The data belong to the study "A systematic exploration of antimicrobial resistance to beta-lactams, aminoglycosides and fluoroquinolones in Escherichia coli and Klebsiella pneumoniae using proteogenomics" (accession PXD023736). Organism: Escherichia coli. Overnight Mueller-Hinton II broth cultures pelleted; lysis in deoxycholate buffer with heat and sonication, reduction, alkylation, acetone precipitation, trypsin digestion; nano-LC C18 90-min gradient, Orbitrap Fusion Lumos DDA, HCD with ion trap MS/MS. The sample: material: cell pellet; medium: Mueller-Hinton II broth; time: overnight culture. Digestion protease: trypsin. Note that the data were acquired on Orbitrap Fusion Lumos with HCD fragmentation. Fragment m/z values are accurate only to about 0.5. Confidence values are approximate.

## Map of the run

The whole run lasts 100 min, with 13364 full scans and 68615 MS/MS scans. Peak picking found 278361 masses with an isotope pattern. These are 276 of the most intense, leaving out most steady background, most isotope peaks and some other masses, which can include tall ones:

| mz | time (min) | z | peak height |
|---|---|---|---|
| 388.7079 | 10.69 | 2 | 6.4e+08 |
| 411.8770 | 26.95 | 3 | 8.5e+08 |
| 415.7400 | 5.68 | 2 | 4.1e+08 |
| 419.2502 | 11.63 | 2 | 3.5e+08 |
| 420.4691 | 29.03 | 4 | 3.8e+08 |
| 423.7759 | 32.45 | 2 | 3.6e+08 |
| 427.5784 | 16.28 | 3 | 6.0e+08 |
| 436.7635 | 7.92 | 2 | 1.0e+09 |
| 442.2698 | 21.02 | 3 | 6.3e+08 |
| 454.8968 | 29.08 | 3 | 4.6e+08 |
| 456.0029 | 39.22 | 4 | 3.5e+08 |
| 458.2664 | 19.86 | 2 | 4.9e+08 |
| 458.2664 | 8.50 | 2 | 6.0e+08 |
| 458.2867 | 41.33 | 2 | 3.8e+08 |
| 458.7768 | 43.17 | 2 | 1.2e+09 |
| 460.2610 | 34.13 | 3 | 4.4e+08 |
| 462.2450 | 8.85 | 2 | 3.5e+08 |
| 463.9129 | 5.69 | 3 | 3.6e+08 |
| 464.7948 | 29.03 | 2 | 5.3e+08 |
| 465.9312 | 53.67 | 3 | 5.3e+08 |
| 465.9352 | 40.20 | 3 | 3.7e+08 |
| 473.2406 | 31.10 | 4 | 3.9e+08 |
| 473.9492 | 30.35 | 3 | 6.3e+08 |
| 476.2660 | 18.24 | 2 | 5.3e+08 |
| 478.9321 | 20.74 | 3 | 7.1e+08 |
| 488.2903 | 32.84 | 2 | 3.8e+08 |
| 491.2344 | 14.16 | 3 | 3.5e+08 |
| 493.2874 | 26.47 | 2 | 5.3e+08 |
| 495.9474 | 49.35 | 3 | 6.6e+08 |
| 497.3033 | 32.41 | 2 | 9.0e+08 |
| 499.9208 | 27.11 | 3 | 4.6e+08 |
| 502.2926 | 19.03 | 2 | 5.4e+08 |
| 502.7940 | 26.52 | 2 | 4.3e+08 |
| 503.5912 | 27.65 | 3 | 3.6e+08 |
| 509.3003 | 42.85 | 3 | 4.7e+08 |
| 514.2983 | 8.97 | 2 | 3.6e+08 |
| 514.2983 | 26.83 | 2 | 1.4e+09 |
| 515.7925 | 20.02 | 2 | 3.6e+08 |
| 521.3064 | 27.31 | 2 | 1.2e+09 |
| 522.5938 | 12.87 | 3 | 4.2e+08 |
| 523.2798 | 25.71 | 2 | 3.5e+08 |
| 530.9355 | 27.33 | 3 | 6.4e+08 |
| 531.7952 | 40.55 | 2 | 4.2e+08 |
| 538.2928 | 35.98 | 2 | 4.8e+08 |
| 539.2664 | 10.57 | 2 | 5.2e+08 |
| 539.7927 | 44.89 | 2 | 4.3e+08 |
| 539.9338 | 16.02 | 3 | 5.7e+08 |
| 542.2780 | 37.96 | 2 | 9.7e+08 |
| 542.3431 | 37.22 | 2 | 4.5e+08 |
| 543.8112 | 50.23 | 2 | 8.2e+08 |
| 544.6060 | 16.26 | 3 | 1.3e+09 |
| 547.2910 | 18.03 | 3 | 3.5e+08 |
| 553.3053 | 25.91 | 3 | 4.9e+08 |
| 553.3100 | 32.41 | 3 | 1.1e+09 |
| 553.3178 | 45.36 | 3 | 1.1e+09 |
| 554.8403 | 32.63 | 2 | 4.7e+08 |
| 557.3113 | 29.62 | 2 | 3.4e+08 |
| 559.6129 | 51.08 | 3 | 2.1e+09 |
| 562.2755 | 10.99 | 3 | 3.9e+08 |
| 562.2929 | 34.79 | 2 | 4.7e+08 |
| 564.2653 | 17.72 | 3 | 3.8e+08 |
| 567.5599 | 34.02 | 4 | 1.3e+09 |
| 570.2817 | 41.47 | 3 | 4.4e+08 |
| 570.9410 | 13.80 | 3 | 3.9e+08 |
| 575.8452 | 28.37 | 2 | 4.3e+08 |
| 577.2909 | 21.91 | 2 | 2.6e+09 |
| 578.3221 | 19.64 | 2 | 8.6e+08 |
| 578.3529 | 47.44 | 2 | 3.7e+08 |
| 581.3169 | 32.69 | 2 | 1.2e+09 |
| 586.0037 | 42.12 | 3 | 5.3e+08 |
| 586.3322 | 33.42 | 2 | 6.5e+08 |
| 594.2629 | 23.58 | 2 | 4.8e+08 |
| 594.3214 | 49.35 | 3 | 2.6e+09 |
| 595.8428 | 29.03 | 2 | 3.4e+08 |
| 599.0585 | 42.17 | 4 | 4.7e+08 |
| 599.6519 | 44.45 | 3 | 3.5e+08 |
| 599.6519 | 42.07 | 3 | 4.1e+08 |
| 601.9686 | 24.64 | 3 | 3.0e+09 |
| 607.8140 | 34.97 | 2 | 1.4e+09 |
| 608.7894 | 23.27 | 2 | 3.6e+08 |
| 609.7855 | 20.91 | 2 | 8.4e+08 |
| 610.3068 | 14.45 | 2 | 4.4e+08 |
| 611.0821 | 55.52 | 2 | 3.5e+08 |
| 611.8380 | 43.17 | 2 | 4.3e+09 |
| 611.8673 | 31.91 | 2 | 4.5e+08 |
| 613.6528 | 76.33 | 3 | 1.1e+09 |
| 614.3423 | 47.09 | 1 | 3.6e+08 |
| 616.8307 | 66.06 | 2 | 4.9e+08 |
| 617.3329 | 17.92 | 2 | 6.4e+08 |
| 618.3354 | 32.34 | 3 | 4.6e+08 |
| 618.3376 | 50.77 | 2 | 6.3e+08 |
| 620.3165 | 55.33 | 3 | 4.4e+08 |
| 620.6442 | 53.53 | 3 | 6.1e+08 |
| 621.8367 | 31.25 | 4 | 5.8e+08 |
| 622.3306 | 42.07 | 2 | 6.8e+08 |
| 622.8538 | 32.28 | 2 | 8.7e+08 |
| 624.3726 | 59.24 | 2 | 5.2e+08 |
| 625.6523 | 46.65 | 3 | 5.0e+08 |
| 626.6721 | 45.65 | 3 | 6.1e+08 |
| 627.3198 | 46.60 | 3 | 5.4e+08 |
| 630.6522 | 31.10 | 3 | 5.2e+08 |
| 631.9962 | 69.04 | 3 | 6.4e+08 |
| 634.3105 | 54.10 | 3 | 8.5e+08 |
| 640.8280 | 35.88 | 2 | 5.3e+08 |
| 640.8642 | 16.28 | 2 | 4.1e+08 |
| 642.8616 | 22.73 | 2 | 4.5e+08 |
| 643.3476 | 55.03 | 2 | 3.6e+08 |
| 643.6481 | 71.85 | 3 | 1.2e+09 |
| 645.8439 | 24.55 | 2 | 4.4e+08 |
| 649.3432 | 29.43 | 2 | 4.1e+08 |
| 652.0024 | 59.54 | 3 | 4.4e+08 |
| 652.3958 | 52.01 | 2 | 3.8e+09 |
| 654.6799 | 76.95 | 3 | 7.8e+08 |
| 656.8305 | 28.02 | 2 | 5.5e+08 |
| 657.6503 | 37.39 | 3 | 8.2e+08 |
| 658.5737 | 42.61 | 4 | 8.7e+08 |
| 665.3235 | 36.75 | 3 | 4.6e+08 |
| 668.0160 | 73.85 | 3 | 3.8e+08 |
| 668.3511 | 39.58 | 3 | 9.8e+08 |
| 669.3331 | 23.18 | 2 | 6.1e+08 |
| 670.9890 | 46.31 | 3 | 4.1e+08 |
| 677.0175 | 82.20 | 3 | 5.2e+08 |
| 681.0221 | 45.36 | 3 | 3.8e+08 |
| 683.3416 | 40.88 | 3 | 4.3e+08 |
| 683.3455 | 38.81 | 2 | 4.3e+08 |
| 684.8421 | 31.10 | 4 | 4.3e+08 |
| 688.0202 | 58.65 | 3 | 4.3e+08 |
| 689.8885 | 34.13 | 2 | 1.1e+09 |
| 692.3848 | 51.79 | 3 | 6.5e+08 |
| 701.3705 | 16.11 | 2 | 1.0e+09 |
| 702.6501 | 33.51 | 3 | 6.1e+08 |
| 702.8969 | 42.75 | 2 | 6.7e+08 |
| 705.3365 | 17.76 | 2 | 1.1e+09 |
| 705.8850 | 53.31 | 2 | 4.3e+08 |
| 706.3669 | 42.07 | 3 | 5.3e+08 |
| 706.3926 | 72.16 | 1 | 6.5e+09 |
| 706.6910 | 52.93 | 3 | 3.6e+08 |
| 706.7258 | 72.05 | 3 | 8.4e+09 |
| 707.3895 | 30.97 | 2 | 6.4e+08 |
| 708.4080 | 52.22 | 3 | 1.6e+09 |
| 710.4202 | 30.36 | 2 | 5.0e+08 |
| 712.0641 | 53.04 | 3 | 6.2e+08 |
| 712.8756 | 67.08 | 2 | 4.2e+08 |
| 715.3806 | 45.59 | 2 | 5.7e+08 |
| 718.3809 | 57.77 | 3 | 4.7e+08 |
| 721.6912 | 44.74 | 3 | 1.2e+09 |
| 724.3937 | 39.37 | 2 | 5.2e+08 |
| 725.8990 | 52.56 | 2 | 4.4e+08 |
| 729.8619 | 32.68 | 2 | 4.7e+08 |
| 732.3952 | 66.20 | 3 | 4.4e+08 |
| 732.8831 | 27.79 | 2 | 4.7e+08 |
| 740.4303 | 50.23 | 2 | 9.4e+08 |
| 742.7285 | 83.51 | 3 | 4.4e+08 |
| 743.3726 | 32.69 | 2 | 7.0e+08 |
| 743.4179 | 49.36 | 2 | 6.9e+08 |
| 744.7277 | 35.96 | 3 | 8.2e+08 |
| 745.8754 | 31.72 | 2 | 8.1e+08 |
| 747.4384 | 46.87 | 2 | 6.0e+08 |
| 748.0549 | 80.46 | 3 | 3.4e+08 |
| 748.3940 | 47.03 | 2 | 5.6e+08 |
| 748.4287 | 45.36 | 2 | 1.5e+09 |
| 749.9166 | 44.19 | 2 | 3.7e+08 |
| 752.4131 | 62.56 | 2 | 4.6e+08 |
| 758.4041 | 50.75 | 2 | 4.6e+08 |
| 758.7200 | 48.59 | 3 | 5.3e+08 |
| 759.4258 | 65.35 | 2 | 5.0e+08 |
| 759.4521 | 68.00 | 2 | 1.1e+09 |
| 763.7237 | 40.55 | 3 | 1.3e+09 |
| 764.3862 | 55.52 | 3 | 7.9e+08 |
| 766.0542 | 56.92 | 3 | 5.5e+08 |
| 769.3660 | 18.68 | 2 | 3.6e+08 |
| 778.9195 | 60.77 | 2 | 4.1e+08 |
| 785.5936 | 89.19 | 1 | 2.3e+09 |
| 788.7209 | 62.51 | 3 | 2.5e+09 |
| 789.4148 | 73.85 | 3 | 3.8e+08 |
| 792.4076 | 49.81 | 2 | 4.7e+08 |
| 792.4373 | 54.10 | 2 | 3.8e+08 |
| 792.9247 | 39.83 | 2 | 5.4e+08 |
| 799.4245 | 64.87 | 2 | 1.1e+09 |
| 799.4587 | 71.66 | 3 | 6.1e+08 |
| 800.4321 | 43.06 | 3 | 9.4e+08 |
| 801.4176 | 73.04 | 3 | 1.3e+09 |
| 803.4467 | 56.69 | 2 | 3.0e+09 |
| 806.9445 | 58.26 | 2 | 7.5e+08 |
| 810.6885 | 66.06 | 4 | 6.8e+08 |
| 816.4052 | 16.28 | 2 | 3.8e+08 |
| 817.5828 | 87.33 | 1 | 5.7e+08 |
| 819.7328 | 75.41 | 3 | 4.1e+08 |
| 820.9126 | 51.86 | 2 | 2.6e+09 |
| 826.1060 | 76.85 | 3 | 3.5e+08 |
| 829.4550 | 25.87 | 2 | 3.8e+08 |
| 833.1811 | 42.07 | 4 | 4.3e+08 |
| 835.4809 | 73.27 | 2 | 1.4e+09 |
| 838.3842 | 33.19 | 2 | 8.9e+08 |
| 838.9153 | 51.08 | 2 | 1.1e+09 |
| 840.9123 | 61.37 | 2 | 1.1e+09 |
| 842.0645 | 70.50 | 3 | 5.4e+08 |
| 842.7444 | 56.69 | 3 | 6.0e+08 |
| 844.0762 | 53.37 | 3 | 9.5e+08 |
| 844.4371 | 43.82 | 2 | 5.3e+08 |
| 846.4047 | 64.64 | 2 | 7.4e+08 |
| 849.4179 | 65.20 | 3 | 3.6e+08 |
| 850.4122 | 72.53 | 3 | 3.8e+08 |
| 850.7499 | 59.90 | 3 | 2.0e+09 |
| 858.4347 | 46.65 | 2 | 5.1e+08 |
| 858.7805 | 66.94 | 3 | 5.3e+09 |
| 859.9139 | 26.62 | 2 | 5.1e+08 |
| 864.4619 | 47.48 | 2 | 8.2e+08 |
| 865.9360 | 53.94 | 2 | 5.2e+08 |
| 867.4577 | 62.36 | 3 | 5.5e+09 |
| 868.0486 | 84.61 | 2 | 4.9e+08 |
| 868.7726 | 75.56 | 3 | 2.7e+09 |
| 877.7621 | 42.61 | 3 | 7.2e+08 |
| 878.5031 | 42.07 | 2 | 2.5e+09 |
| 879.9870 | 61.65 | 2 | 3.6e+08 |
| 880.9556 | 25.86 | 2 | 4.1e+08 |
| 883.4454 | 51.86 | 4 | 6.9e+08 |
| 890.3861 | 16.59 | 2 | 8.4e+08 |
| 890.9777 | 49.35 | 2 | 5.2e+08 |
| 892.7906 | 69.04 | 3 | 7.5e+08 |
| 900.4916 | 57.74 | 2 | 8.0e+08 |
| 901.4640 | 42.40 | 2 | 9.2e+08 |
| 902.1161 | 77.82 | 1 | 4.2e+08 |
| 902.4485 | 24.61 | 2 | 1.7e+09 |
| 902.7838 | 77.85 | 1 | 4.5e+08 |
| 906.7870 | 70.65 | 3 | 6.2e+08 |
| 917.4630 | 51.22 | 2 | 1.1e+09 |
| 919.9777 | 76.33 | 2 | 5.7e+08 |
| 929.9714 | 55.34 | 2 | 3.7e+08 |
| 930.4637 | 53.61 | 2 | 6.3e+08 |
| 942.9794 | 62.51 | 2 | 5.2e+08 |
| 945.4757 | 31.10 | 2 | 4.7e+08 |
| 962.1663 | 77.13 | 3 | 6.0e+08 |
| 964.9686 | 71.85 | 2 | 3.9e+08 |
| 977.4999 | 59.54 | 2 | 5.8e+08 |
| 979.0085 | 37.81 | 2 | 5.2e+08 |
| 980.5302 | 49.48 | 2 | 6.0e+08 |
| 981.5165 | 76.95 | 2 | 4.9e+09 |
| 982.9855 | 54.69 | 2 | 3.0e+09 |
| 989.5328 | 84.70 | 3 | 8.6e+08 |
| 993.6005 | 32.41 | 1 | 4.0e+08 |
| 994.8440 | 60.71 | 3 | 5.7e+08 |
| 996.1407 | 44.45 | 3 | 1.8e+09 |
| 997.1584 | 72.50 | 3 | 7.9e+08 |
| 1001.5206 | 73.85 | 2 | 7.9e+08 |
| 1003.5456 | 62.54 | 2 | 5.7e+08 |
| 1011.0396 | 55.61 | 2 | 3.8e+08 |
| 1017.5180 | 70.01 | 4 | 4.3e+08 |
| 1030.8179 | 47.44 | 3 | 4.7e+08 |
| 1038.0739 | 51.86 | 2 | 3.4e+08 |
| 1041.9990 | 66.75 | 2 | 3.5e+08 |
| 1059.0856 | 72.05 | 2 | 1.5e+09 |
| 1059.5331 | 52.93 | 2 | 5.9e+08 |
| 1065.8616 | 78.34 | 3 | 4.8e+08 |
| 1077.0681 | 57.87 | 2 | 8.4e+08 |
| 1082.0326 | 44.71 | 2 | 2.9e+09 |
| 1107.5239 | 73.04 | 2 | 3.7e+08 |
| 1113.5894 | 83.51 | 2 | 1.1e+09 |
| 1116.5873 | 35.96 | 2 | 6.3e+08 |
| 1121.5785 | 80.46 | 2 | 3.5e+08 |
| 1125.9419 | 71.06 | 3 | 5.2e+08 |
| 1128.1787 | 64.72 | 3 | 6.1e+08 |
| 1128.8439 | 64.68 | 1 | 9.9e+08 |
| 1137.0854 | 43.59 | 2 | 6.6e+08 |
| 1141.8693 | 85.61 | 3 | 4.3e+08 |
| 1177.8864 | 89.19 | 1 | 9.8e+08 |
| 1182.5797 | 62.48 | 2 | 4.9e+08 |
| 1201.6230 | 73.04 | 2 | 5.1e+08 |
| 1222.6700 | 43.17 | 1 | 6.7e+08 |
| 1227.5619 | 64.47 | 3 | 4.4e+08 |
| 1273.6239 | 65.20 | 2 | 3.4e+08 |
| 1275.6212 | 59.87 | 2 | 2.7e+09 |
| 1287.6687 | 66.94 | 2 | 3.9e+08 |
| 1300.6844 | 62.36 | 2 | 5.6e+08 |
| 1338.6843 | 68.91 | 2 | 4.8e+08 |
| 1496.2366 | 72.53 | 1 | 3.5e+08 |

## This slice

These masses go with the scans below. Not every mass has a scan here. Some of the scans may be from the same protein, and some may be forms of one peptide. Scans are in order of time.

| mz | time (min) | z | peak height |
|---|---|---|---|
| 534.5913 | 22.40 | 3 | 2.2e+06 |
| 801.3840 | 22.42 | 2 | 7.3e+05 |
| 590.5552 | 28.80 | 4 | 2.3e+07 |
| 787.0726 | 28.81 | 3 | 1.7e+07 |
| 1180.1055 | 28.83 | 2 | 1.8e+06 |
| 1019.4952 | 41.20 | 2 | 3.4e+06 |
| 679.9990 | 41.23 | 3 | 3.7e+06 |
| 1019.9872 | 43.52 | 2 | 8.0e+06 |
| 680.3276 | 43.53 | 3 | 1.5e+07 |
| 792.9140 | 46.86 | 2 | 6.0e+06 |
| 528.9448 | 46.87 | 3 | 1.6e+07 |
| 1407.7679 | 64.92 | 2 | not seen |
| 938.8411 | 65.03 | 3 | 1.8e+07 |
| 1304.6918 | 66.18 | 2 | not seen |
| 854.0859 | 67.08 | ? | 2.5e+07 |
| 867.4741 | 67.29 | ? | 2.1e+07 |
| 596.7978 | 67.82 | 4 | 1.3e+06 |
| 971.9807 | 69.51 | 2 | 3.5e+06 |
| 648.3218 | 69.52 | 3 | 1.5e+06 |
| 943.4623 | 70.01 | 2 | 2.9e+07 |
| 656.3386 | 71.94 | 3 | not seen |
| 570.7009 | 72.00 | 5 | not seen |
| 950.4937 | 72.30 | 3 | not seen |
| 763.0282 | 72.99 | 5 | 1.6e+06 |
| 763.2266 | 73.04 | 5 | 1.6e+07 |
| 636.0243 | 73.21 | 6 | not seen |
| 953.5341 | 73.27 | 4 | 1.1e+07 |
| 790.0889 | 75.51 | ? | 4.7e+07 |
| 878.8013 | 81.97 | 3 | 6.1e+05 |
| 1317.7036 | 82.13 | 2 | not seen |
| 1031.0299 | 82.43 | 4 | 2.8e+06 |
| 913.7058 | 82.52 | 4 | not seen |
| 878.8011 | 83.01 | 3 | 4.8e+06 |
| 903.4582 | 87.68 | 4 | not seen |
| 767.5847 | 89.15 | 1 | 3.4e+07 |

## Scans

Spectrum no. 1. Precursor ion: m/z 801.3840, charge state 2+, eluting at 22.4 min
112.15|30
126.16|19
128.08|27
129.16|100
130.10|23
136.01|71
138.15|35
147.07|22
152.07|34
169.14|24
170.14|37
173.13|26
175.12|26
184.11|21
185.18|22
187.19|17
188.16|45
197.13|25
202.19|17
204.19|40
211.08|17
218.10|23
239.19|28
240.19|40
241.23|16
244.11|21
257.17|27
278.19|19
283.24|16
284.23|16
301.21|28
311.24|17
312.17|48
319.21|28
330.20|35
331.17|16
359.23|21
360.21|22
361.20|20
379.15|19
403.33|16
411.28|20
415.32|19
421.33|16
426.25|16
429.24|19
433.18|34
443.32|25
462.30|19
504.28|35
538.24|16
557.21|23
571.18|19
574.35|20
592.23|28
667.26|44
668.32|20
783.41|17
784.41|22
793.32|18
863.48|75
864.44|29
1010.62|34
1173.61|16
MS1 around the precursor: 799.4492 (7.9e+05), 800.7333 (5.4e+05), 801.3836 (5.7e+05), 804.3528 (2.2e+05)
Ion assignments:
y1-H2O	129.16
imm. Y	136.01
y1	147.07
b2	173.13
y2-NH3	187.19
y2	204.19
b3-H2O	283.24
b3-NH3	284.23
b3	301.21
y3	319.21
b4-H2O	411.28
b4	429.24
y4	433.18
y5	504.28
b5-H2O	574.35
b5	592.23
y6	667.26
y6 13C	668.32
y8	863.48
y8 13C	864.44
y9	1010.62
y10	1173.61
Call: GDQKYFPVYANDGK
ID confidence: near certain
Close rivals: none close

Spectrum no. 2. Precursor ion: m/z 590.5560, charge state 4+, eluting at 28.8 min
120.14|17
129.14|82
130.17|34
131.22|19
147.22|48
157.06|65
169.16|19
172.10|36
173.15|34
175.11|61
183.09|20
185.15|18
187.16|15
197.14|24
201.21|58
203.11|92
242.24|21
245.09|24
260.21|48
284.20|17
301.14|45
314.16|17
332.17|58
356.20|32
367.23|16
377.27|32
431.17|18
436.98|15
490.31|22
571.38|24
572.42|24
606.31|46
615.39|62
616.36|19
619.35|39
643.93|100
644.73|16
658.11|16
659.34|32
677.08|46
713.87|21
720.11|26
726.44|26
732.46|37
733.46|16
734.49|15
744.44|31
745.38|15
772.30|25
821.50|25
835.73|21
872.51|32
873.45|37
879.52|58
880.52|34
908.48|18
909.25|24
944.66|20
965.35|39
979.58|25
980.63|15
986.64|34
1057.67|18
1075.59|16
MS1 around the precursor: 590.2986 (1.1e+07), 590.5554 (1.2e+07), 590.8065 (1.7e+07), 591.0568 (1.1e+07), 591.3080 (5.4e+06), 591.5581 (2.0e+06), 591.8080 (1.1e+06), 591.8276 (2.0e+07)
Ion assignments:
y1-H2O	129.14
y1	147.22
a2	175.11
b2-H2O	185.15
b2	203.11
y2-H2O	242.24
y2	260.21
b3-H2O	314.16
b3	332.17
b4	431.17
y7++	436.98
y16+++	606.31
y5	615.39
y5 13C	616.36
y17+++	643.93
y18+++	677.08
y19+++	720.11
y6-H2O	726.44
y6	744.44
y6 13C	745.38
y7	872.51
y16++	908.48
y17++	965.35
Call: SDEVLSDRVNASTLKEPEEIK
ID confidence: near certain
Close rivals: none close

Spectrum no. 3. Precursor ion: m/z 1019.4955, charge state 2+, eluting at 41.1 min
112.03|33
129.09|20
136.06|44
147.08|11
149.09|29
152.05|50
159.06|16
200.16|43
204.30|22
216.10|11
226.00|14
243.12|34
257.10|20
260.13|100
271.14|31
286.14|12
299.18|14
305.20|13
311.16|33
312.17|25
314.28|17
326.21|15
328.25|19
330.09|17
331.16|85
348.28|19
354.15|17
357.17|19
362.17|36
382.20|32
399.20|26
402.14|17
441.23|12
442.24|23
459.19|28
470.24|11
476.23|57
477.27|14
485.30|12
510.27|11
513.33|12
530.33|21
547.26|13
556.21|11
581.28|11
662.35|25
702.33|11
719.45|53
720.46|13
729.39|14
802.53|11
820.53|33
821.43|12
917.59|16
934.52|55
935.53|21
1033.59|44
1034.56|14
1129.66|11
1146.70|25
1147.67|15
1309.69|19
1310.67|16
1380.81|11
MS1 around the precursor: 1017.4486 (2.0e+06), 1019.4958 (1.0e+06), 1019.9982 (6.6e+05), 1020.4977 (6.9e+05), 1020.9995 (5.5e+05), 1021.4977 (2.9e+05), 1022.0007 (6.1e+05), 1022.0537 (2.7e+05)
Ion assignments:
y1-H2O	129.09
imm. Y	136.06
y1	147.08
imm. W	159.06
y2	204.30
b2-NH3	243.12
b2	260.13
y3	305.20
b3-NH3	314.28
b3	331.16
y4	362.17
b4	402.14
b5-H2O	441.23
b5-NH3	442.24
b5	459.19
y5	476.23
y5 13C	477.27
b6-NH3	513.33
b6	530.33
y6	662.35
y7-NH3	702.33
y7	719.45
y7 13C	720.46
b8	729.39
y8-H2O	802.53
y8	820.53
y8 13C	821.43
y9	934.52
y9 13C	935.53
y10	1033.59
y10 13C	1034.56
y11-NH3	1129.66
y11	1146.70
y11 13C	1147.67
y12	1309.69
y12 13C	1310.67
y13	1380.81
Call: MQAAGAQAYLVNTGWNGTGK
ID confidence: near certain
Close rivals: none close

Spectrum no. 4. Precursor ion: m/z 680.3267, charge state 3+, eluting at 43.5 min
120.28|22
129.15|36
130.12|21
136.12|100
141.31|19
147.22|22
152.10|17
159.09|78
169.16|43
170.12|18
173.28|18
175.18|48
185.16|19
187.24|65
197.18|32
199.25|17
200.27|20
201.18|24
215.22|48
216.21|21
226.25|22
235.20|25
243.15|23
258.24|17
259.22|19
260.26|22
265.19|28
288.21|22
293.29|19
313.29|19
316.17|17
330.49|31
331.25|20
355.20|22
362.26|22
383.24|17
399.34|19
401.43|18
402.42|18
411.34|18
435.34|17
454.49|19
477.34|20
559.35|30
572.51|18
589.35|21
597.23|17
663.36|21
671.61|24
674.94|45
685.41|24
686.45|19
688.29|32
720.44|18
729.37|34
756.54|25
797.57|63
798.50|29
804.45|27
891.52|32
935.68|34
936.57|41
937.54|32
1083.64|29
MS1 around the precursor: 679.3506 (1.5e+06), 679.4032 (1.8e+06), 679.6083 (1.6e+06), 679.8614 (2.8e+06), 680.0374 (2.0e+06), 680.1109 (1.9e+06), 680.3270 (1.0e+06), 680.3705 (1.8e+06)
Compared with scan 3, the neutral mass is about 0.98 Da heavier. The peaks in common include scan 3's b2, b8, y1 and y4.
Ion assignments:
y1-H2O	129.15
imm. Y	136.12
y1	147.22
imm. W	159.09
b2-NH3	243.15
b2	260.26
y3-NH3	288.21
y4	362.26
y8++	411.34
y5	477.34
y6	663.36
y7	720.44
b8	729.37
y8-NH3	804.45
y9	935.68
Call: MQAAGAQAYLVNTGWN(+0.98)GTGK
ID confidence: near certain
Close rivals: none close

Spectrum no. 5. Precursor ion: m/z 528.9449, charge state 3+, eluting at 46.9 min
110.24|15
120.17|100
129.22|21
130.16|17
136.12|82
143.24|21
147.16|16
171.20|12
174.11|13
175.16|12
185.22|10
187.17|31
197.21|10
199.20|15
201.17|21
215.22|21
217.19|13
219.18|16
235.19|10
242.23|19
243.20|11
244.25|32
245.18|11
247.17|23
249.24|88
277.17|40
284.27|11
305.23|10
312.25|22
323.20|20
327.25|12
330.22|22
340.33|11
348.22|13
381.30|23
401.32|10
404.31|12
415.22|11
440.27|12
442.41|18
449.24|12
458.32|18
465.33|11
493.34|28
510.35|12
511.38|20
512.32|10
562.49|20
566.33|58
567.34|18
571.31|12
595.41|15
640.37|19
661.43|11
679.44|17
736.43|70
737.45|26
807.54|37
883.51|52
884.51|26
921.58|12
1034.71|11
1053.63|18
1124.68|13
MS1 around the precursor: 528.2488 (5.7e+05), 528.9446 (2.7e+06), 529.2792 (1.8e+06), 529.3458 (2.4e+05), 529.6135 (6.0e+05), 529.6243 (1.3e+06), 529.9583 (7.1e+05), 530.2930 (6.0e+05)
Ion assignments:
imm. H	110.24
imm. F	120.17
y1	147.16
a2	219.18
y2	244.25
b2	247.17
b3-H2O	330.22
y6++	340.33
b3	348.22
y3	381.30
y8++	442.41
b10++	510.35
y5	566.33
y5 13C	567.34
b6-H2O	571.31
y6	679.44
y7	736.43
y7 13C	737.45
y8	883.51
y8 13C	884.51
y10	1053.63
y11	1124.68
Call: MDTLAGIFGIGQHPK
ID confidence: near certain
Close rivals: none close

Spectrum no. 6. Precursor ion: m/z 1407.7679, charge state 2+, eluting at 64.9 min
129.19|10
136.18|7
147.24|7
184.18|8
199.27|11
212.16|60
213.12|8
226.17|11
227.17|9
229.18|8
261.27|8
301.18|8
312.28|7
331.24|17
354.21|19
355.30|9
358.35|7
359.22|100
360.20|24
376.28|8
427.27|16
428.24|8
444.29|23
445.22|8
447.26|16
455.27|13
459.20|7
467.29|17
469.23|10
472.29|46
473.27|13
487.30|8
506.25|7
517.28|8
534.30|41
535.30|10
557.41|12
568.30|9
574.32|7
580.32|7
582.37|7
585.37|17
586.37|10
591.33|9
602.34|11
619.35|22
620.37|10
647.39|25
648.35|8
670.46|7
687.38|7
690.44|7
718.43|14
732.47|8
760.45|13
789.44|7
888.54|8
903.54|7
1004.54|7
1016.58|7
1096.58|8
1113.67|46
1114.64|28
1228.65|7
Ion assignments:
y1-H2O	129.19
y1	147.24
a2	199.27
b2	227.17
y4	447.26
y5-NH3	517.28
y5	534.30
y5 13C	535.30
a5	557.41
b5-NH3	568.30
b5	585.37
y6	647.39
y6 13C	648.35
a6	670.46
y7	760.45
y8	888.54
y9	1016.58
y10-NH3	1096.58
y10	1113.67
y10 13C	1114.64
y11	1228.65
Call: LLPNFIFVANIESKDPQQIISGNEK
ID confidence: very likely
Close rivals: none close

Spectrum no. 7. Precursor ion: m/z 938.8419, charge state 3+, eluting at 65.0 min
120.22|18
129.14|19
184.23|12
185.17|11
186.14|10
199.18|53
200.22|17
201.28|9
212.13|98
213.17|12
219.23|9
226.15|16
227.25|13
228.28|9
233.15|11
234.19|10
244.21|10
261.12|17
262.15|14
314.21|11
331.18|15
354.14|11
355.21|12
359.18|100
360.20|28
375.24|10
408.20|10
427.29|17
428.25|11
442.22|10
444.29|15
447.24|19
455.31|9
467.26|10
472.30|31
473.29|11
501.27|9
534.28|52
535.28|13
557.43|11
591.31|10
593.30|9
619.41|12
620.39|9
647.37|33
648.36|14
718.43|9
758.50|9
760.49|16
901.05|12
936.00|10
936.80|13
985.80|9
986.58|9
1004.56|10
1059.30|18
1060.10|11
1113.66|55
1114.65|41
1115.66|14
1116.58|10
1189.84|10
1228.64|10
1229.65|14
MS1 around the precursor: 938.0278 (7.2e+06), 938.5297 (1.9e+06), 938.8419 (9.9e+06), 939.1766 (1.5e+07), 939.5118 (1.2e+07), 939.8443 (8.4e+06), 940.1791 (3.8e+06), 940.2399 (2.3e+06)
The same neutral mass as scan 6, at another charge and at about the same time. Shared peaks include scan 6's y4, y5, y6, y7, y10 and y11.
Ion assignments:
imm. F	120.22
y1-H2O	129.14
a2	199.18
y4	447.24
y5	534.28
y5 13C	535.28
y10++ or a5	557.43
y6	647.37
y6 13C	648.36
y7	760.49
y17++	936.00
y18++	985.80
y19++	1059.30
y10	1113.66
y10 13C	1114.65
y11	1228.64
Call: LLPNFIFVANIESKDPQQIISGNEK
ID confidence: near certain
Close rivals: none close

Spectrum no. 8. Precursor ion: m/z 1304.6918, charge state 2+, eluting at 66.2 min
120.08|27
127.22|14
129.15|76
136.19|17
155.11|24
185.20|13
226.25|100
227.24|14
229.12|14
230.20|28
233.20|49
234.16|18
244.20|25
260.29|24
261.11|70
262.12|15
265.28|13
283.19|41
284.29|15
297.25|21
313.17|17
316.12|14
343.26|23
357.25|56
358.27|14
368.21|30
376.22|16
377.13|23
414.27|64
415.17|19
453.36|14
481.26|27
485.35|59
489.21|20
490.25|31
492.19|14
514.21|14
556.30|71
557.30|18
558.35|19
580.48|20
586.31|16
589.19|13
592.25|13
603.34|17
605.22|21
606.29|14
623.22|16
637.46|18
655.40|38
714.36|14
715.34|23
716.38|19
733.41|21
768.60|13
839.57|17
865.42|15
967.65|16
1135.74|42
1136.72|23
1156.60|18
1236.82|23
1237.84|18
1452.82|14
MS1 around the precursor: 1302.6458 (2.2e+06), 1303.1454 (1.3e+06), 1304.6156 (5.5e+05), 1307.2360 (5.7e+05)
Ion assignments:
imm. F	120.08
imm. Y	136.19
a2	233.20
y2	260.29
b2	261.11
y3	357.25
y3 13C	358.27
y4	414.27
y4 13C	415.17
y5	485.35
b4	489.21
y6	556.30
y6 13C	557.30
b5-NH3	586.31
b5	603.34
y7-H2O	637.46
y7	655.40
b6-NH3	733.41
y8	768.60
y9	839.57
b7	865.42
y11	967.65
y13	1135.74
y13 13C	1136.72
b9	1156.60
y14	1236.82
y14 13C	1237.84
y16	1452.82
Call: LFIDNFDKYTDTPAGAALVAAGPKL
ID confidence: near certain
Close rivals: none close

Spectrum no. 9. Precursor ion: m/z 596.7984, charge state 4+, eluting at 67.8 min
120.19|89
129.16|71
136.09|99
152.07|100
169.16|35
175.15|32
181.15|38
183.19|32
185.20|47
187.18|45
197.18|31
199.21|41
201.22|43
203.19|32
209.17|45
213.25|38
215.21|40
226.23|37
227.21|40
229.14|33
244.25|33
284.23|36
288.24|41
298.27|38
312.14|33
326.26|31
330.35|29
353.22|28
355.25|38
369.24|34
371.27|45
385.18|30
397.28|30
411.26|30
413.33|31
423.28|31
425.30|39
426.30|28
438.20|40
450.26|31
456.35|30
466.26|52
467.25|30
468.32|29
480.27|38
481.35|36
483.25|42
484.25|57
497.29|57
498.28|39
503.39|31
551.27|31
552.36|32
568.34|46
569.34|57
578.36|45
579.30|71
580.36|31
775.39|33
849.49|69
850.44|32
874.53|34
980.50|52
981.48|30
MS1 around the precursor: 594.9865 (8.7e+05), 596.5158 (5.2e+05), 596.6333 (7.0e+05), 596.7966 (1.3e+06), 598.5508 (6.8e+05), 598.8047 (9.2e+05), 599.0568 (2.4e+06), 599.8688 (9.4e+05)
Ion assignments:
imm. F	120.19
y1	175.15
a2	199.21
b2	227.21
y2	288.24
a3	298.27
b3	326.26
b6++	330.35
y6	775.39
y7	874.53
Call: EPVDAFFDKVMVMVDDKELR isolated at M+1
ID confidence: near certain
Close rivals: none close

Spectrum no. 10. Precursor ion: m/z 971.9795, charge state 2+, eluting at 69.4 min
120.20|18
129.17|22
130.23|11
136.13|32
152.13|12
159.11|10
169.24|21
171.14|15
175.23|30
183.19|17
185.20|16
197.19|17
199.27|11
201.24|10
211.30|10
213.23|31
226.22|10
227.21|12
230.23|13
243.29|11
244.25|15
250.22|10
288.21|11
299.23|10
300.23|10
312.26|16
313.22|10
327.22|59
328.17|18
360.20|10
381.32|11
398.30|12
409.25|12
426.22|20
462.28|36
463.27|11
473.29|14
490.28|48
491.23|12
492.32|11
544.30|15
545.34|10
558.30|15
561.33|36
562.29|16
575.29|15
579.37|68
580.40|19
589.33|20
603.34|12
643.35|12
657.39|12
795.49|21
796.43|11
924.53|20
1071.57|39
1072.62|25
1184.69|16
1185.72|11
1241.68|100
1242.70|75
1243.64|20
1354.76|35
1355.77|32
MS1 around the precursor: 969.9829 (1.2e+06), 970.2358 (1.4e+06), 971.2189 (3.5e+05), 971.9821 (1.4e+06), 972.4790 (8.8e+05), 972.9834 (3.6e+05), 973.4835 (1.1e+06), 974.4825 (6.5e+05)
Ion assignments:
imm. F	120.20
imm. Y	136.13
a2	169.24
y1	175.23
b2	197.19
y2	288.21
b3	312.26
a4	398.30
b4-NH3	409.25
b4	426.22
y4	492.32
a5 or y5-H2O	561.33
y5	579.37
y5 13C	580.40
b5	589.33
y7	795.49
y7 13C	796.43
y8	924.53
y9	1071.57
y9 13C	1072.62
y10	1184.69
y10 13C	1185.72
y11	1241.68
y11 13C	1242.70
y12	1354.76
y12 13C	1355.77
Call: VPDNYIGLFETDSGFLR
ID confidence: near certain
Close rivals: none close

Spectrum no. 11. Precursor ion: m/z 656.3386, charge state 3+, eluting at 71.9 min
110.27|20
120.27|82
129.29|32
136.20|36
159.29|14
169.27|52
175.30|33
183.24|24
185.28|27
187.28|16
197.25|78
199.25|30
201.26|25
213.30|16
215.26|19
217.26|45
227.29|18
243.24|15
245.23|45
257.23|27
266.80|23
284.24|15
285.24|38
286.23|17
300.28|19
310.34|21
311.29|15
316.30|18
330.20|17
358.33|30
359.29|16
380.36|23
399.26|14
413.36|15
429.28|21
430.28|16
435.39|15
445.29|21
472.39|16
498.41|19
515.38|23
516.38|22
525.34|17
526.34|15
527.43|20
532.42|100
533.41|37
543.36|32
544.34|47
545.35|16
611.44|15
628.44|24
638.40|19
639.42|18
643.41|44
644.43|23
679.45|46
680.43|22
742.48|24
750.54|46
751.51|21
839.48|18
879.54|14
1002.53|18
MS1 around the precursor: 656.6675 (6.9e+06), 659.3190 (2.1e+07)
Ion assignments:
imm. F	120.27
a2	169.27
y1	175.30
b2	197.25
y4++	266.80
a3	316.30
y3	435.39
y4-NH3	515.38
y4	532.42
y4 13C	533.41
b5	544.34
b5 13C	545.35
b6	643.41
b6 13C	644.43
y5	679.45
y5 13C	680.43
b7	742.48
y6	750.54
y6 13C	751.51
y7	879.54
Call: VPFAEVVSDGSEAFPFLR
ID confidence: near certain
Close rivals: none close

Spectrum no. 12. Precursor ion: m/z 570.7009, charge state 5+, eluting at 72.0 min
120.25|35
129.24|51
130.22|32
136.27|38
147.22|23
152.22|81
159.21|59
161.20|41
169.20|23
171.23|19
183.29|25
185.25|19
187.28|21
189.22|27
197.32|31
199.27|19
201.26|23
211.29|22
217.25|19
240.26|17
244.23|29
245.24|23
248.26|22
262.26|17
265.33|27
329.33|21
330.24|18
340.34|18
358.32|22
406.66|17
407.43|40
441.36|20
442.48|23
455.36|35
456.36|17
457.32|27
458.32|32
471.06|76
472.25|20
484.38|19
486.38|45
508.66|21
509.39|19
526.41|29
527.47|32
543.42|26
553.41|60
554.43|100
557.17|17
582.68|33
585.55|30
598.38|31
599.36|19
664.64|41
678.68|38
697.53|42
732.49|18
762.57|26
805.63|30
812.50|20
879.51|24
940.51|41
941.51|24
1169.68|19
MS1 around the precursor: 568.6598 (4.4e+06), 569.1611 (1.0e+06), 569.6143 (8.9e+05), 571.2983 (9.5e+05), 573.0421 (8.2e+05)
Ion assignments:
imm. W	159.21
b2	244.23
y3-H2O	329.33
y8++	442.48
y9++	471.06
y4	484.38
y10++	527.47
b10++ or b15+++	557.17
b11++	585.55
y5	598.38
b12++	678.68
y6	697.53
y7	812.50
y9	940.51
y9 13C	941.51
b11	1169.68
Call: DKTDRIQALAGWIAEQIGADVNHATR
ID confidence: very likely
Close rivals: none close

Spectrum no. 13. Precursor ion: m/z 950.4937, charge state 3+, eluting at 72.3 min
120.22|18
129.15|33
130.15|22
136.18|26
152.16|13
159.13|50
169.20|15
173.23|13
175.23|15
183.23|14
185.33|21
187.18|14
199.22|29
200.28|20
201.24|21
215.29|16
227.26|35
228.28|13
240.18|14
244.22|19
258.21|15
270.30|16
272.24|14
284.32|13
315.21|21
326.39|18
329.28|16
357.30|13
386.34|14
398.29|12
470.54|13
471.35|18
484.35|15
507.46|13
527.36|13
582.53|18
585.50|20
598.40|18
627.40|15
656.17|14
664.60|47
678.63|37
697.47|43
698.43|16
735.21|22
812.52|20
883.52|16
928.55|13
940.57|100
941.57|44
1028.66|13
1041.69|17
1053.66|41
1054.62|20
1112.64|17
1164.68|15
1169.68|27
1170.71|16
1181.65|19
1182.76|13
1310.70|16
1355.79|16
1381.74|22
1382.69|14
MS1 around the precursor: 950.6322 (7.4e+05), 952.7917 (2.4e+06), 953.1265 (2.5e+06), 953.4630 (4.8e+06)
The same neutral mass as scan 12, at another charge and at about the same time. Recurring here: that scan's b11++, b12++, y4, y5, y6, y7, y9 and y10++.
Ion assignments:
imm. W	159.13
b3++	173.23
y1	175.23
b2-NH3	227.26
b2	244.22
y2-H2O	258.21
y3-H2O	329.28
y4	484.35
y10++	527.36
b11++	585.50
y5	598.40
b12++	678.63
y6	697.47
y6 13C	698.43
b13++	735.21
y7	812.52
y8	883.52
b8	928.55
y9	940.57
y9 13C	941.57
b9	1041.69
y10	1053.66
y10 13C	1054.62
b10	1112.64
y11-NH3	1164.68
b11	1169.68
b11 13C	1170.71
y11	1181.65
y11 13C	1182.76
y12	1310.70
b12	1355.79
y13	1381.74
y13 13C	1382.69
Call: DKTDRIQALAGWIAEQIGADVNHATR
ID confidence: near certain
Close rivals: none close

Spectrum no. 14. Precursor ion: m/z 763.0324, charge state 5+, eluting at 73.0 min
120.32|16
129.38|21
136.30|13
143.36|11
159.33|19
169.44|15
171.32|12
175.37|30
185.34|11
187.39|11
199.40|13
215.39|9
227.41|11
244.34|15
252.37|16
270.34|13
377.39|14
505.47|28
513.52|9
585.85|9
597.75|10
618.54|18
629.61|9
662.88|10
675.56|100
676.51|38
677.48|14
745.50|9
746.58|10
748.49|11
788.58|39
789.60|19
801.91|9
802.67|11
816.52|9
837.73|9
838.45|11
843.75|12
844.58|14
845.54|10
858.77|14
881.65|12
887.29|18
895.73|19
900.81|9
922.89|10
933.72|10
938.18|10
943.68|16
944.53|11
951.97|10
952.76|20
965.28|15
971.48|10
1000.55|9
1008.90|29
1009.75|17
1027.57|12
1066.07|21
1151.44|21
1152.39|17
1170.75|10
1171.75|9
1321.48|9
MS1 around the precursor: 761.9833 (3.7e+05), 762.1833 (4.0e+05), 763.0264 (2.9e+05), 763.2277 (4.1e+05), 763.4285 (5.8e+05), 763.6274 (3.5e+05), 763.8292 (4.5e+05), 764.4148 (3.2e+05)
Ion assignments:
imm. F	120.32
imm. W	159.33
y1	175.37
b2	244.34
y3	377.39
y4	505.47
y5	618.54
y6	675.56
y6 13C	676.51
y7	788.58
y7 13C	789.60
b16++	895.73
b18++	1008.90
b21++	1151.44
y11	1170.75
y11 13C	1171.75
b24++	1321.48
Call: WGASDVHFVRPVHTVTLLLGDKVIPATILGIQSDR
ID confidence: very likely
Close rivals: none close

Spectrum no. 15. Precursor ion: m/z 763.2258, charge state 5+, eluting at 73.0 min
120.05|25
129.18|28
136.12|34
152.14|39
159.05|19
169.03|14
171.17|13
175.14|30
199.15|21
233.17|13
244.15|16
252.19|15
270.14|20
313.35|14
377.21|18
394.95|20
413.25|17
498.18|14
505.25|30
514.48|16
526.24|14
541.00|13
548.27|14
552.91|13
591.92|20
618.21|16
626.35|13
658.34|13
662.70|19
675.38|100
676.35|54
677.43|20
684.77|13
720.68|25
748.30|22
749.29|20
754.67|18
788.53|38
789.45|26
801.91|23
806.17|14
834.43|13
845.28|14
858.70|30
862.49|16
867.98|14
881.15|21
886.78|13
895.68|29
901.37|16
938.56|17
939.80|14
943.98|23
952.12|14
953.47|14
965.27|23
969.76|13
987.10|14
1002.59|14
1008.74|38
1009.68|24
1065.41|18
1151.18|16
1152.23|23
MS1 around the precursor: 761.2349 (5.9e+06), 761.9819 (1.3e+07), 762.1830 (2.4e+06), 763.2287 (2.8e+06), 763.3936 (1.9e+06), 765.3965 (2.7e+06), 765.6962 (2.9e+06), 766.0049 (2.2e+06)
Ion assignments:
imm. F	120.05
imm. W	159.05
y1	175.14
b2	244.15
y3	377.21
y7++	394.95
y4	505.25
y5	618.21
y6-NH3	658.34
y6	675.38
y6 13C	676.35
y7	788.53
b15++	845.28
b16++	895.68
y8	901.37
y26+++	938.56
b17++	952.12
y9	1002.59
b18++	1008.74
b19++ or b30+++	1065.41
b21++	1151.18
Call: WGASDVHFVRPVHTVTLLLGDKVIPATILGIQSDR isolated at M+1
ID confidence: very likely
Close rivals: none close

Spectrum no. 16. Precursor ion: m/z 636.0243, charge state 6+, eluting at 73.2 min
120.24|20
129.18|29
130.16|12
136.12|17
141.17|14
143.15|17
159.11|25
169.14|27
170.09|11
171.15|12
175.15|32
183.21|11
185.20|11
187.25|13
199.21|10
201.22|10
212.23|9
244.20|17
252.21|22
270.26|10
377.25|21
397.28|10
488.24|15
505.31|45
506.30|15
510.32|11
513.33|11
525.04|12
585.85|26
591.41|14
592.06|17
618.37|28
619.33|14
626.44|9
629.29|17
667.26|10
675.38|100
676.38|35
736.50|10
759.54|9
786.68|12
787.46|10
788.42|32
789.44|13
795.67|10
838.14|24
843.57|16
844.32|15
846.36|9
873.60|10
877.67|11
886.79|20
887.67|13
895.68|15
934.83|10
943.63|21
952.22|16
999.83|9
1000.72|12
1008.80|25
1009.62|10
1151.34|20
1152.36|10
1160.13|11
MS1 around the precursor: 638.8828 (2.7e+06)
Same neutral mass as scan 14, at another charge and at about the same time. Shared peaks include that scan's b16++, b21++, y1, y3, y4, y5, y6 and y7.
Ion assignments:
imm. F	120.24
imm. W	159.11
y1	175.15
b2	244.20
y3	377.25
y4-NH3	488.24
y4	505.31
y4 13C	506.30
y11++	585.85
y5	618.37
y5 13C	619.33
y6	675.38
y6 13C	676.38
y7	788.42
y7 13C	789.44
b14++	795.67
b16++	895.68
b17++	952.22
b18++ or b28+++	1008.80
b21++	1151.34
Call: WGASDVHFVRPVHTVTLLLGDKVIPATILGIQSDR
ID confidence: near certain
Close rivals: none close

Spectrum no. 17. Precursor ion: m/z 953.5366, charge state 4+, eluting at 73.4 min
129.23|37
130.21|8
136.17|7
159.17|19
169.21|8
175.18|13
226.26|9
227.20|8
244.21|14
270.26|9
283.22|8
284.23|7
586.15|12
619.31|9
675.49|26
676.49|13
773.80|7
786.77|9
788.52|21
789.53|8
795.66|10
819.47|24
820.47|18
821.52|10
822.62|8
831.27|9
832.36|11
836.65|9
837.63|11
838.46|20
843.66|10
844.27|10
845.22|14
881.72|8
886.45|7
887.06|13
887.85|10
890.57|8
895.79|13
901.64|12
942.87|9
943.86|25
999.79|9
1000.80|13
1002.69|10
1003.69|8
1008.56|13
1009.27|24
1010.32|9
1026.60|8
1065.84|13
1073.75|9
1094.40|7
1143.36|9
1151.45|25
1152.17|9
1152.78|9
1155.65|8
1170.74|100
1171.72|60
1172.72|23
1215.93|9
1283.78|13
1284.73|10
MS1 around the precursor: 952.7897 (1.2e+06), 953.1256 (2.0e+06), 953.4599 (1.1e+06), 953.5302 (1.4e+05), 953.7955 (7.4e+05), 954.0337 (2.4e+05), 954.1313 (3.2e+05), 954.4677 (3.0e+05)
Same neutral mass as scan 14, at another charge and at about the same time. Recurring here: that scan's b2, b16++, b21++, y1, y6, y7 and y11.
Ion assignments:
imm. W	159.17
y1	175.18
b2-H2O	226.26
b2	244.21
y11++	586.15
y6	675.49
y7	788.52
y7 13C	789.53
b14++	795.66
b15++	845.22
b16++	895.79
y8	901.64
b18-H2O++	999.79
y9	1002.69
y9 13C	1003.69
y10	1073.75
b21++	1151.45
b10	1155.65
y11	1170.74
y11 13C	1171.72
y12	1283.78
y12 13C	1284.73
Call: WGASDVHFVRPVHTVTLLLGDKVIPATILGIQSDR
ID confidence: very likely
Close rivals: none close

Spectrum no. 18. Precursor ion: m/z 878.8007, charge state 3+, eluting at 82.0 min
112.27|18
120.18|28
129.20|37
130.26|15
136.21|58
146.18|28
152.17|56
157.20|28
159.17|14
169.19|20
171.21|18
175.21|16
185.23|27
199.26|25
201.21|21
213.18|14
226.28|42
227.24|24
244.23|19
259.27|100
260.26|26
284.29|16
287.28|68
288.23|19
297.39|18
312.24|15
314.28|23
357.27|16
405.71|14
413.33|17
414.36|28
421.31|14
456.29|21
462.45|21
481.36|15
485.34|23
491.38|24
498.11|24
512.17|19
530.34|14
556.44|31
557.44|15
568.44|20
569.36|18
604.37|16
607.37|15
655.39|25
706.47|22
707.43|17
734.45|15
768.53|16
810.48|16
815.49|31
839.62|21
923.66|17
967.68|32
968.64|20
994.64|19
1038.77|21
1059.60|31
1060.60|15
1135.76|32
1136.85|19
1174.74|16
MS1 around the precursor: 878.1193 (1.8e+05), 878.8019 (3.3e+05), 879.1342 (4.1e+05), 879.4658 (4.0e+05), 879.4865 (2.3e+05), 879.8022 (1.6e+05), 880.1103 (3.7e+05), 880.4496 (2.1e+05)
Relative to scan 8, the neutral mass is about 26.01 Da heavier. Shared peaks include scan 8's y4, y5, y6, y7, y8, y9, y11 and y13. Moved by the same mass: scan 8's b2 to 287.28.
Ion assignments:
a1	112.27
imm. F	120.18
imm. Y	136.21
a2	259.27
y2	260.26
b2	287.28
y3	357.27
y4	414.36
y5	485.34
y6	556.44
y6 13C	557.44
y13++	568.44
y7	655.39
y8	768.53
y9	839.62
y11	967.68
y11 13C	968.64
y12	1038.77
y13	1135.76
y13 13C	1136.85
y23++	1174.74
Call: (+26.02)-LFIDNFDKYTDTPAGAALVAAGPKL
ID confidence: likely
Close rivals: none close

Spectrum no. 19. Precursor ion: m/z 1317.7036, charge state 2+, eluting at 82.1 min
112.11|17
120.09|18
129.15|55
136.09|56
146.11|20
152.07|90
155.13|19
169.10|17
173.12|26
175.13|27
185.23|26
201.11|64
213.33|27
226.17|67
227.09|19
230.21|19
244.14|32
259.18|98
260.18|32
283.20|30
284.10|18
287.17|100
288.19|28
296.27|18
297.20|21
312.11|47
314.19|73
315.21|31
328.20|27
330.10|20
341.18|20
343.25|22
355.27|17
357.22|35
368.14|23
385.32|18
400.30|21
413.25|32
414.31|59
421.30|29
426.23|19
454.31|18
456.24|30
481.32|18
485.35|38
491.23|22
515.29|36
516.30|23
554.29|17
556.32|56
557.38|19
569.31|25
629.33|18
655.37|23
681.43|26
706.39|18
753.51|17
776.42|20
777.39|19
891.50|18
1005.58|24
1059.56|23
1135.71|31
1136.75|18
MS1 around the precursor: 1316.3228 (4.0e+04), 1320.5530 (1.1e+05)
Against scan 8, this peptide measures about 26.02 Da heavier. The peaks in common include scan 8's y3, y4, y5, y6, y7 and y13. Moved by the same mass: scan 8's b2 to 287.17, b4 to 515.29, b5 to 629.33, b7 to 891.50.
Ion assignments:
a1	112.11
imm. F	120.09
imm. Y	136.09
a2	259.18
b2	287.17
y3	357.22
b3	400.30
y4	414.31
y5	485.35
b4	515.29
y6	556.32
y6 13C	557.38
b5	629.33
y7	655.37
b6	776.42
b7	891.50
y13	1135.71
y13 13C	1136.75
Call: (+26.02)-LFIDNFDKYTDTPAGAALVAAGPKL
ID confidence: very likely
Close rivals: none close

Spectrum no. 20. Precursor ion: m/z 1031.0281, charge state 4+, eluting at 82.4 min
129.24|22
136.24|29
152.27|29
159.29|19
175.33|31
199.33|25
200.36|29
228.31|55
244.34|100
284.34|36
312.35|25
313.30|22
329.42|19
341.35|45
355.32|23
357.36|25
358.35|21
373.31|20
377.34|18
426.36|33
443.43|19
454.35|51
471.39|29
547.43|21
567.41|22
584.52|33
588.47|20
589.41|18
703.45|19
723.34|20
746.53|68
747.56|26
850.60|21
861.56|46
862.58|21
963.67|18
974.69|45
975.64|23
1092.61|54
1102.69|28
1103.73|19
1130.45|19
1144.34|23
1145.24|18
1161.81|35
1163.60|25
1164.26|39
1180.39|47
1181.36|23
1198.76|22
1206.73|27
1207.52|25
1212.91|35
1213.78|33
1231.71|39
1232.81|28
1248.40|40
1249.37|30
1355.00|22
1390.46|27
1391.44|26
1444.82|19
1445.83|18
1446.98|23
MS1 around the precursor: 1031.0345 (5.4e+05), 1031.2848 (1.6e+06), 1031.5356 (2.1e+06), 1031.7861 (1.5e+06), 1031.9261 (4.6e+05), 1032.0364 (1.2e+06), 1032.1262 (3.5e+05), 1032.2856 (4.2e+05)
Ion assignments:
imm. W	159.29
y1	175.33
y2-H2O	228.31
b3	244.34
b4	357.36
y3	377.34
a5	443.43
b5-NH3	454.35
b5	471.39
y5	547.43
b6-NH3	567.41
b6	584.52
y7	746.53
y7 13C	747.56
y8	861.56
y8 13C	862.58
y9	974.69
y9 13C	975.64
y10	1102.69
y10 13C	1103.73
y20++	1144.34
y33+++	1180.39
y21++	1212.91
y11	1231.71
y11 13C	1232.81
y22++	1248.40
y24++	1355.00
y25++	1390.46
y13	1444.82
y26++	1446.98
Call: SGVINLGPADSAFLANVAHSAEQWQLNVEKLDAQGIMAR
ID confidence: near certain
Close rivals: none close

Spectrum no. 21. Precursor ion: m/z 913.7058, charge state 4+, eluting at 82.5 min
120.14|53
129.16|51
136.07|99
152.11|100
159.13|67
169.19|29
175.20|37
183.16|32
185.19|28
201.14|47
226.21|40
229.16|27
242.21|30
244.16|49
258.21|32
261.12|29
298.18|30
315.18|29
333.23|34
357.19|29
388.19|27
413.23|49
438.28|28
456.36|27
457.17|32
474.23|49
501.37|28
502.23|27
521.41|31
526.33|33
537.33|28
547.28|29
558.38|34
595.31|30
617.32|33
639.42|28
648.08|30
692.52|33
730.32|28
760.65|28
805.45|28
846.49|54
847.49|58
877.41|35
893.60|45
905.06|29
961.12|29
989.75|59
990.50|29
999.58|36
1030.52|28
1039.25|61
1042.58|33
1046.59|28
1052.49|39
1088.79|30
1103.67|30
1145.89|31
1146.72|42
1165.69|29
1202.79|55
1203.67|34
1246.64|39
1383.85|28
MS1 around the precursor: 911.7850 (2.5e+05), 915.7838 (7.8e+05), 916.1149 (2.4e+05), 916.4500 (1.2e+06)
Ion assignments:
imm. F	120.14
imm. Y	136.07
imm. W	159.13
y1	175.20
b3-H2O	315.18
b3	333.23
b4-H2O	501.37
y4	547.28
y13++	692.52
b6-NH3	730.32
y8	877.41
y18++	961.12
y19++	989.75
y20++	1039.25
y21++	1088.79
y22++	1145.89
y23++	1202.79
y12	1246.64
y13	1383.85
Call: QFGWPMGPAYLLDVVGIDTAHHAQAVMAAGFPQR
ID confidence: very likely
Close rivals: none close

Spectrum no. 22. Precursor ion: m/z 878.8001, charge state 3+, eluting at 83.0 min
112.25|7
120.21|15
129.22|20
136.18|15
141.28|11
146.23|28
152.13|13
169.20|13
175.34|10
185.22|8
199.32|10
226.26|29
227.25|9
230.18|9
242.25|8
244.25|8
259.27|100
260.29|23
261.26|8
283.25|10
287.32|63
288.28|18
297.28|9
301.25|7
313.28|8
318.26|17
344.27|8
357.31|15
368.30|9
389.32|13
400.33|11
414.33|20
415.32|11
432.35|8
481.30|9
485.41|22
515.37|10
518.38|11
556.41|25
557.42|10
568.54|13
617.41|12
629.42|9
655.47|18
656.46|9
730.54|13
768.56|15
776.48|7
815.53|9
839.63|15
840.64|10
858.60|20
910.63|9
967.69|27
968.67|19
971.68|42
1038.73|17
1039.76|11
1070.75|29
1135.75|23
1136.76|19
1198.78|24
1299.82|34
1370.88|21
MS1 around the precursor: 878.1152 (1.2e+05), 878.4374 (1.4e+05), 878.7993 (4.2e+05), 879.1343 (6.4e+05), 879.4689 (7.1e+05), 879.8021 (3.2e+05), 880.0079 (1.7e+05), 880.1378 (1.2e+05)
Same neutral mass as scan 19, at another charge. Shared peaks include that scan's b5, b6, y3, y4, y5, y6, y7 and y13.
Ion assignments:
a1	112.25
imm. F	120.21
imm. Y	136.18
y2-H2O	242.25
a2	259.27
y2	260.29
b2	287.32
y3	357.31
b3	400.33
y4	414.33
y5	485.41
b4	515.37
y6	556.41
y6 13C	557.42
y13++	568.54
b5	629.42
y7	655.47
y7 13C	656.46
y8	768.56
b6	776.48
y9	839.63
y9 13C	840.64
y10	910.63
y11	967.69
y11 13C	968.67
y12	1038.73
y12 13C	1039.76
y13	1135.75
y13 13C	1136.76
Call: (+26.02)-LFIDNFDKYTDTPAGAALVAAGPKL
ID confidence: very likely
Close rivals: none close

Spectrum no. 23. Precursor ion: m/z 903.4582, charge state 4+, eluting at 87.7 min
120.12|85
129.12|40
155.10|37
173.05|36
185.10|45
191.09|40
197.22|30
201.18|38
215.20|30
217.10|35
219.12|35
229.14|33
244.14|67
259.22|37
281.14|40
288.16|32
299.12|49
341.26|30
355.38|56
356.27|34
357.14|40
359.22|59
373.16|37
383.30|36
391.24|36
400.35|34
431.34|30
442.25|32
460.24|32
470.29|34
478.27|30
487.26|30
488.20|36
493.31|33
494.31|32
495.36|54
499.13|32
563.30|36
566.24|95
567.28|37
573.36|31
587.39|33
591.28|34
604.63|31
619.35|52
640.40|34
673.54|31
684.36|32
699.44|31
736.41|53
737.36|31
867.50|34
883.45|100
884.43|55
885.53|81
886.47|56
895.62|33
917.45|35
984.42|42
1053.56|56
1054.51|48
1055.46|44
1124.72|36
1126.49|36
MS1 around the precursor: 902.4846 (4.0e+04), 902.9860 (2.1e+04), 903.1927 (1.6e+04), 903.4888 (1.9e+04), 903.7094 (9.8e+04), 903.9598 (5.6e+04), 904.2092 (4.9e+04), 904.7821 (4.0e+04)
Against scan 5, the neutral mass is about 2025.99 Da heavier. Recurring here: that scan's y2, y5, y7, y8, y10 and y11.
Ion assignments:
imm. F	120.12
y1-H2O	129.12
a2	191.09
b2	219.12
y2	244.14
b4	391.24
y5	566.24
y5 13C	567.28
b6 or y12++	619.35
y7	736.41
y7 13C	737.36
y8	883.45
y8 13C	884.43
b9	917.45
y10	1053.56
y11	1124.72
Call: FAGDDLPSNPVAC(+57.02)ALAIADKMDTLAGIFGIGQHPK
ID confidence: very likely
Close rivals: none close

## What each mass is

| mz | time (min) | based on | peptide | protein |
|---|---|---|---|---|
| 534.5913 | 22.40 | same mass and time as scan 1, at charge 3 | GDQKYFPVYANDGK | glyS |
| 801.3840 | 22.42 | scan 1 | GDQKYFPVYANDGK | glyS |
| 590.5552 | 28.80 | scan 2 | SDEVLSDRVNASTLKEPEEIK | glyS |
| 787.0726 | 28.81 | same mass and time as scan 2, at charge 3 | SDEVLSDRVNASTLKEPEEIK | glyS |
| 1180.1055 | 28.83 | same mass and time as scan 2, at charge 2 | SDEVLSDRVNASTLKEPEEIK | glyS |
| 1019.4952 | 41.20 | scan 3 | MQAAGAQAYLVNTGWNGTGK | pckA |
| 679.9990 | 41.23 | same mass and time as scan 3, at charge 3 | MQAAGAQAYLVNTGWNGTGK | pckA |
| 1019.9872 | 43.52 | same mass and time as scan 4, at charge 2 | MQAAGAQAYLVNTGWN(+0.98)GTGK | pckA |
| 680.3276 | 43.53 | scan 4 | MQAAGAQAYLVNTGWN(+0.98)GTGK | pckA |
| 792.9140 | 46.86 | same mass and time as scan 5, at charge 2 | MDTLAGIFGIGQHPK | glyS |
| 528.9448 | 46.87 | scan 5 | MDTLAGIFGIGQHPK | glyS |
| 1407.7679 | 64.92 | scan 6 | LLPNFIFVANIESKDPQQIISGNEK | glyS |
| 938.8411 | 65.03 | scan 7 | LLPNFIFVANIESKDPQQIISGNEK | glyS |
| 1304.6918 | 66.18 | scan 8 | LFIDNFDKYTDTPAGAALVAAGPKL | pckA |
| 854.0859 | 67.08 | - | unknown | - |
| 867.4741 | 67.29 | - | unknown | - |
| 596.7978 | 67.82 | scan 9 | EPVDAFFDKVMVMVDDKELR isolated at M+1 | glyS |
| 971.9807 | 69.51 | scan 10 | VPDNYIGLFETDSGFLR | solA |
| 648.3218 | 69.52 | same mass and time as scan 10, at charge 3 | VPDNYIGLFETDSGFLR | solA |
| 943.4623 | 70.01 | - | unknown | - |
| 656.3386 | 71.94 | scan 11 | VPFAEVVSDGSEAFPFLR | solA |
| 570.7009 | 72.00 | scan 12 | DKTDRIQALAGWIAEQIGADVNHATR | glyS |
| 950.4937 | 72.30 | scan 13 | DKTDRIQALAGWIAEQIGADVNHATR | glyS |
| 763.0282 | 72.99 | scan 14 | WGASDVHFVRPVHTVTLLLGDKVIPATILGIQSDR | glyS |
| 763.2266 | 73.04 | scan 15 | WGASDVHFVRPVHTVTLLLGDKVIPATILGIQSDR isolated at M+1 | glyS |
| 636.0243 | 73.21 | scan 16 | WGASDVHFVRPVHTVTLLLGDKVIPATILGIQSDR | glyS |
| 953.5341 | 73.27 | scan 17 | WGASDVHFVRPVHTVTLLLGDKVIPATILGIQSDR | glyS |
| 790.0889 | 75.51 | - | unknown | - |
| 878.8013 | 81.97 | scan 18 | (+26.02)-LFIDNFDKYTDTPAGAALVAAGPKL (uncertain) | pckA, if the peptide is right |
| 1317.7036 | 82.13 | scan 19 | (+26.02)-LFIDNFDKYTDTPAGAALVAAGPKL | pckA |
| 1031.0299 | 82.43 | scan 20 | SGVINLGPADSAFLANVAHSAEQWQLNVEKLDAQGIMAR | solA |
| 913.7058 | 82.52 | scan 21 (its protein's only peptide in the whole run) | QFGWPMGPAYLLDVVGIDTAHHAQAVMAAGFPQR | fadB (rests on one peptide) |
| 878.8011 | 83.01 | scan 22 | (+26.02)-LFIDNFDKYTDTPAGAALVAAGPKL | pckA |
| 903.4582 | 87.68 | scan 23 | FAGDDLPSNPVAC(+57.02)ALAIADKMDTLAGIFGIGQHPK | glyS |
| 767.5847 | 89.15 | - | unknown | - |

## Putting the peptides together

- Scans 1, 2, 5, 6, 7, 9, 12, 13, 14, 15, 16, 17 and 23: 8 peptides of Glycine--tRNA ligase beta subunit (glyS, P00961). These scans cover residues 150-184, 283-321, 363-388, 438-472, 593-613 and 646-665 of its 689 residues.
- Scans 3, 4, 8, 19 and 22: 2 peptides of Phosphoenolpyruvate carboxykinase (ATP) (pckA, P22259). These scans cover residues 429-448 and 516-540 of its 540 residues. Scan 18 may belong here too.
- Scans 10, 11 and 20: 3 peptides of N-methyl-L-tryptophan oxidase (solA, P58523). These scans cover residues 87-125, 131-147 and 276-293 of its 372 residues.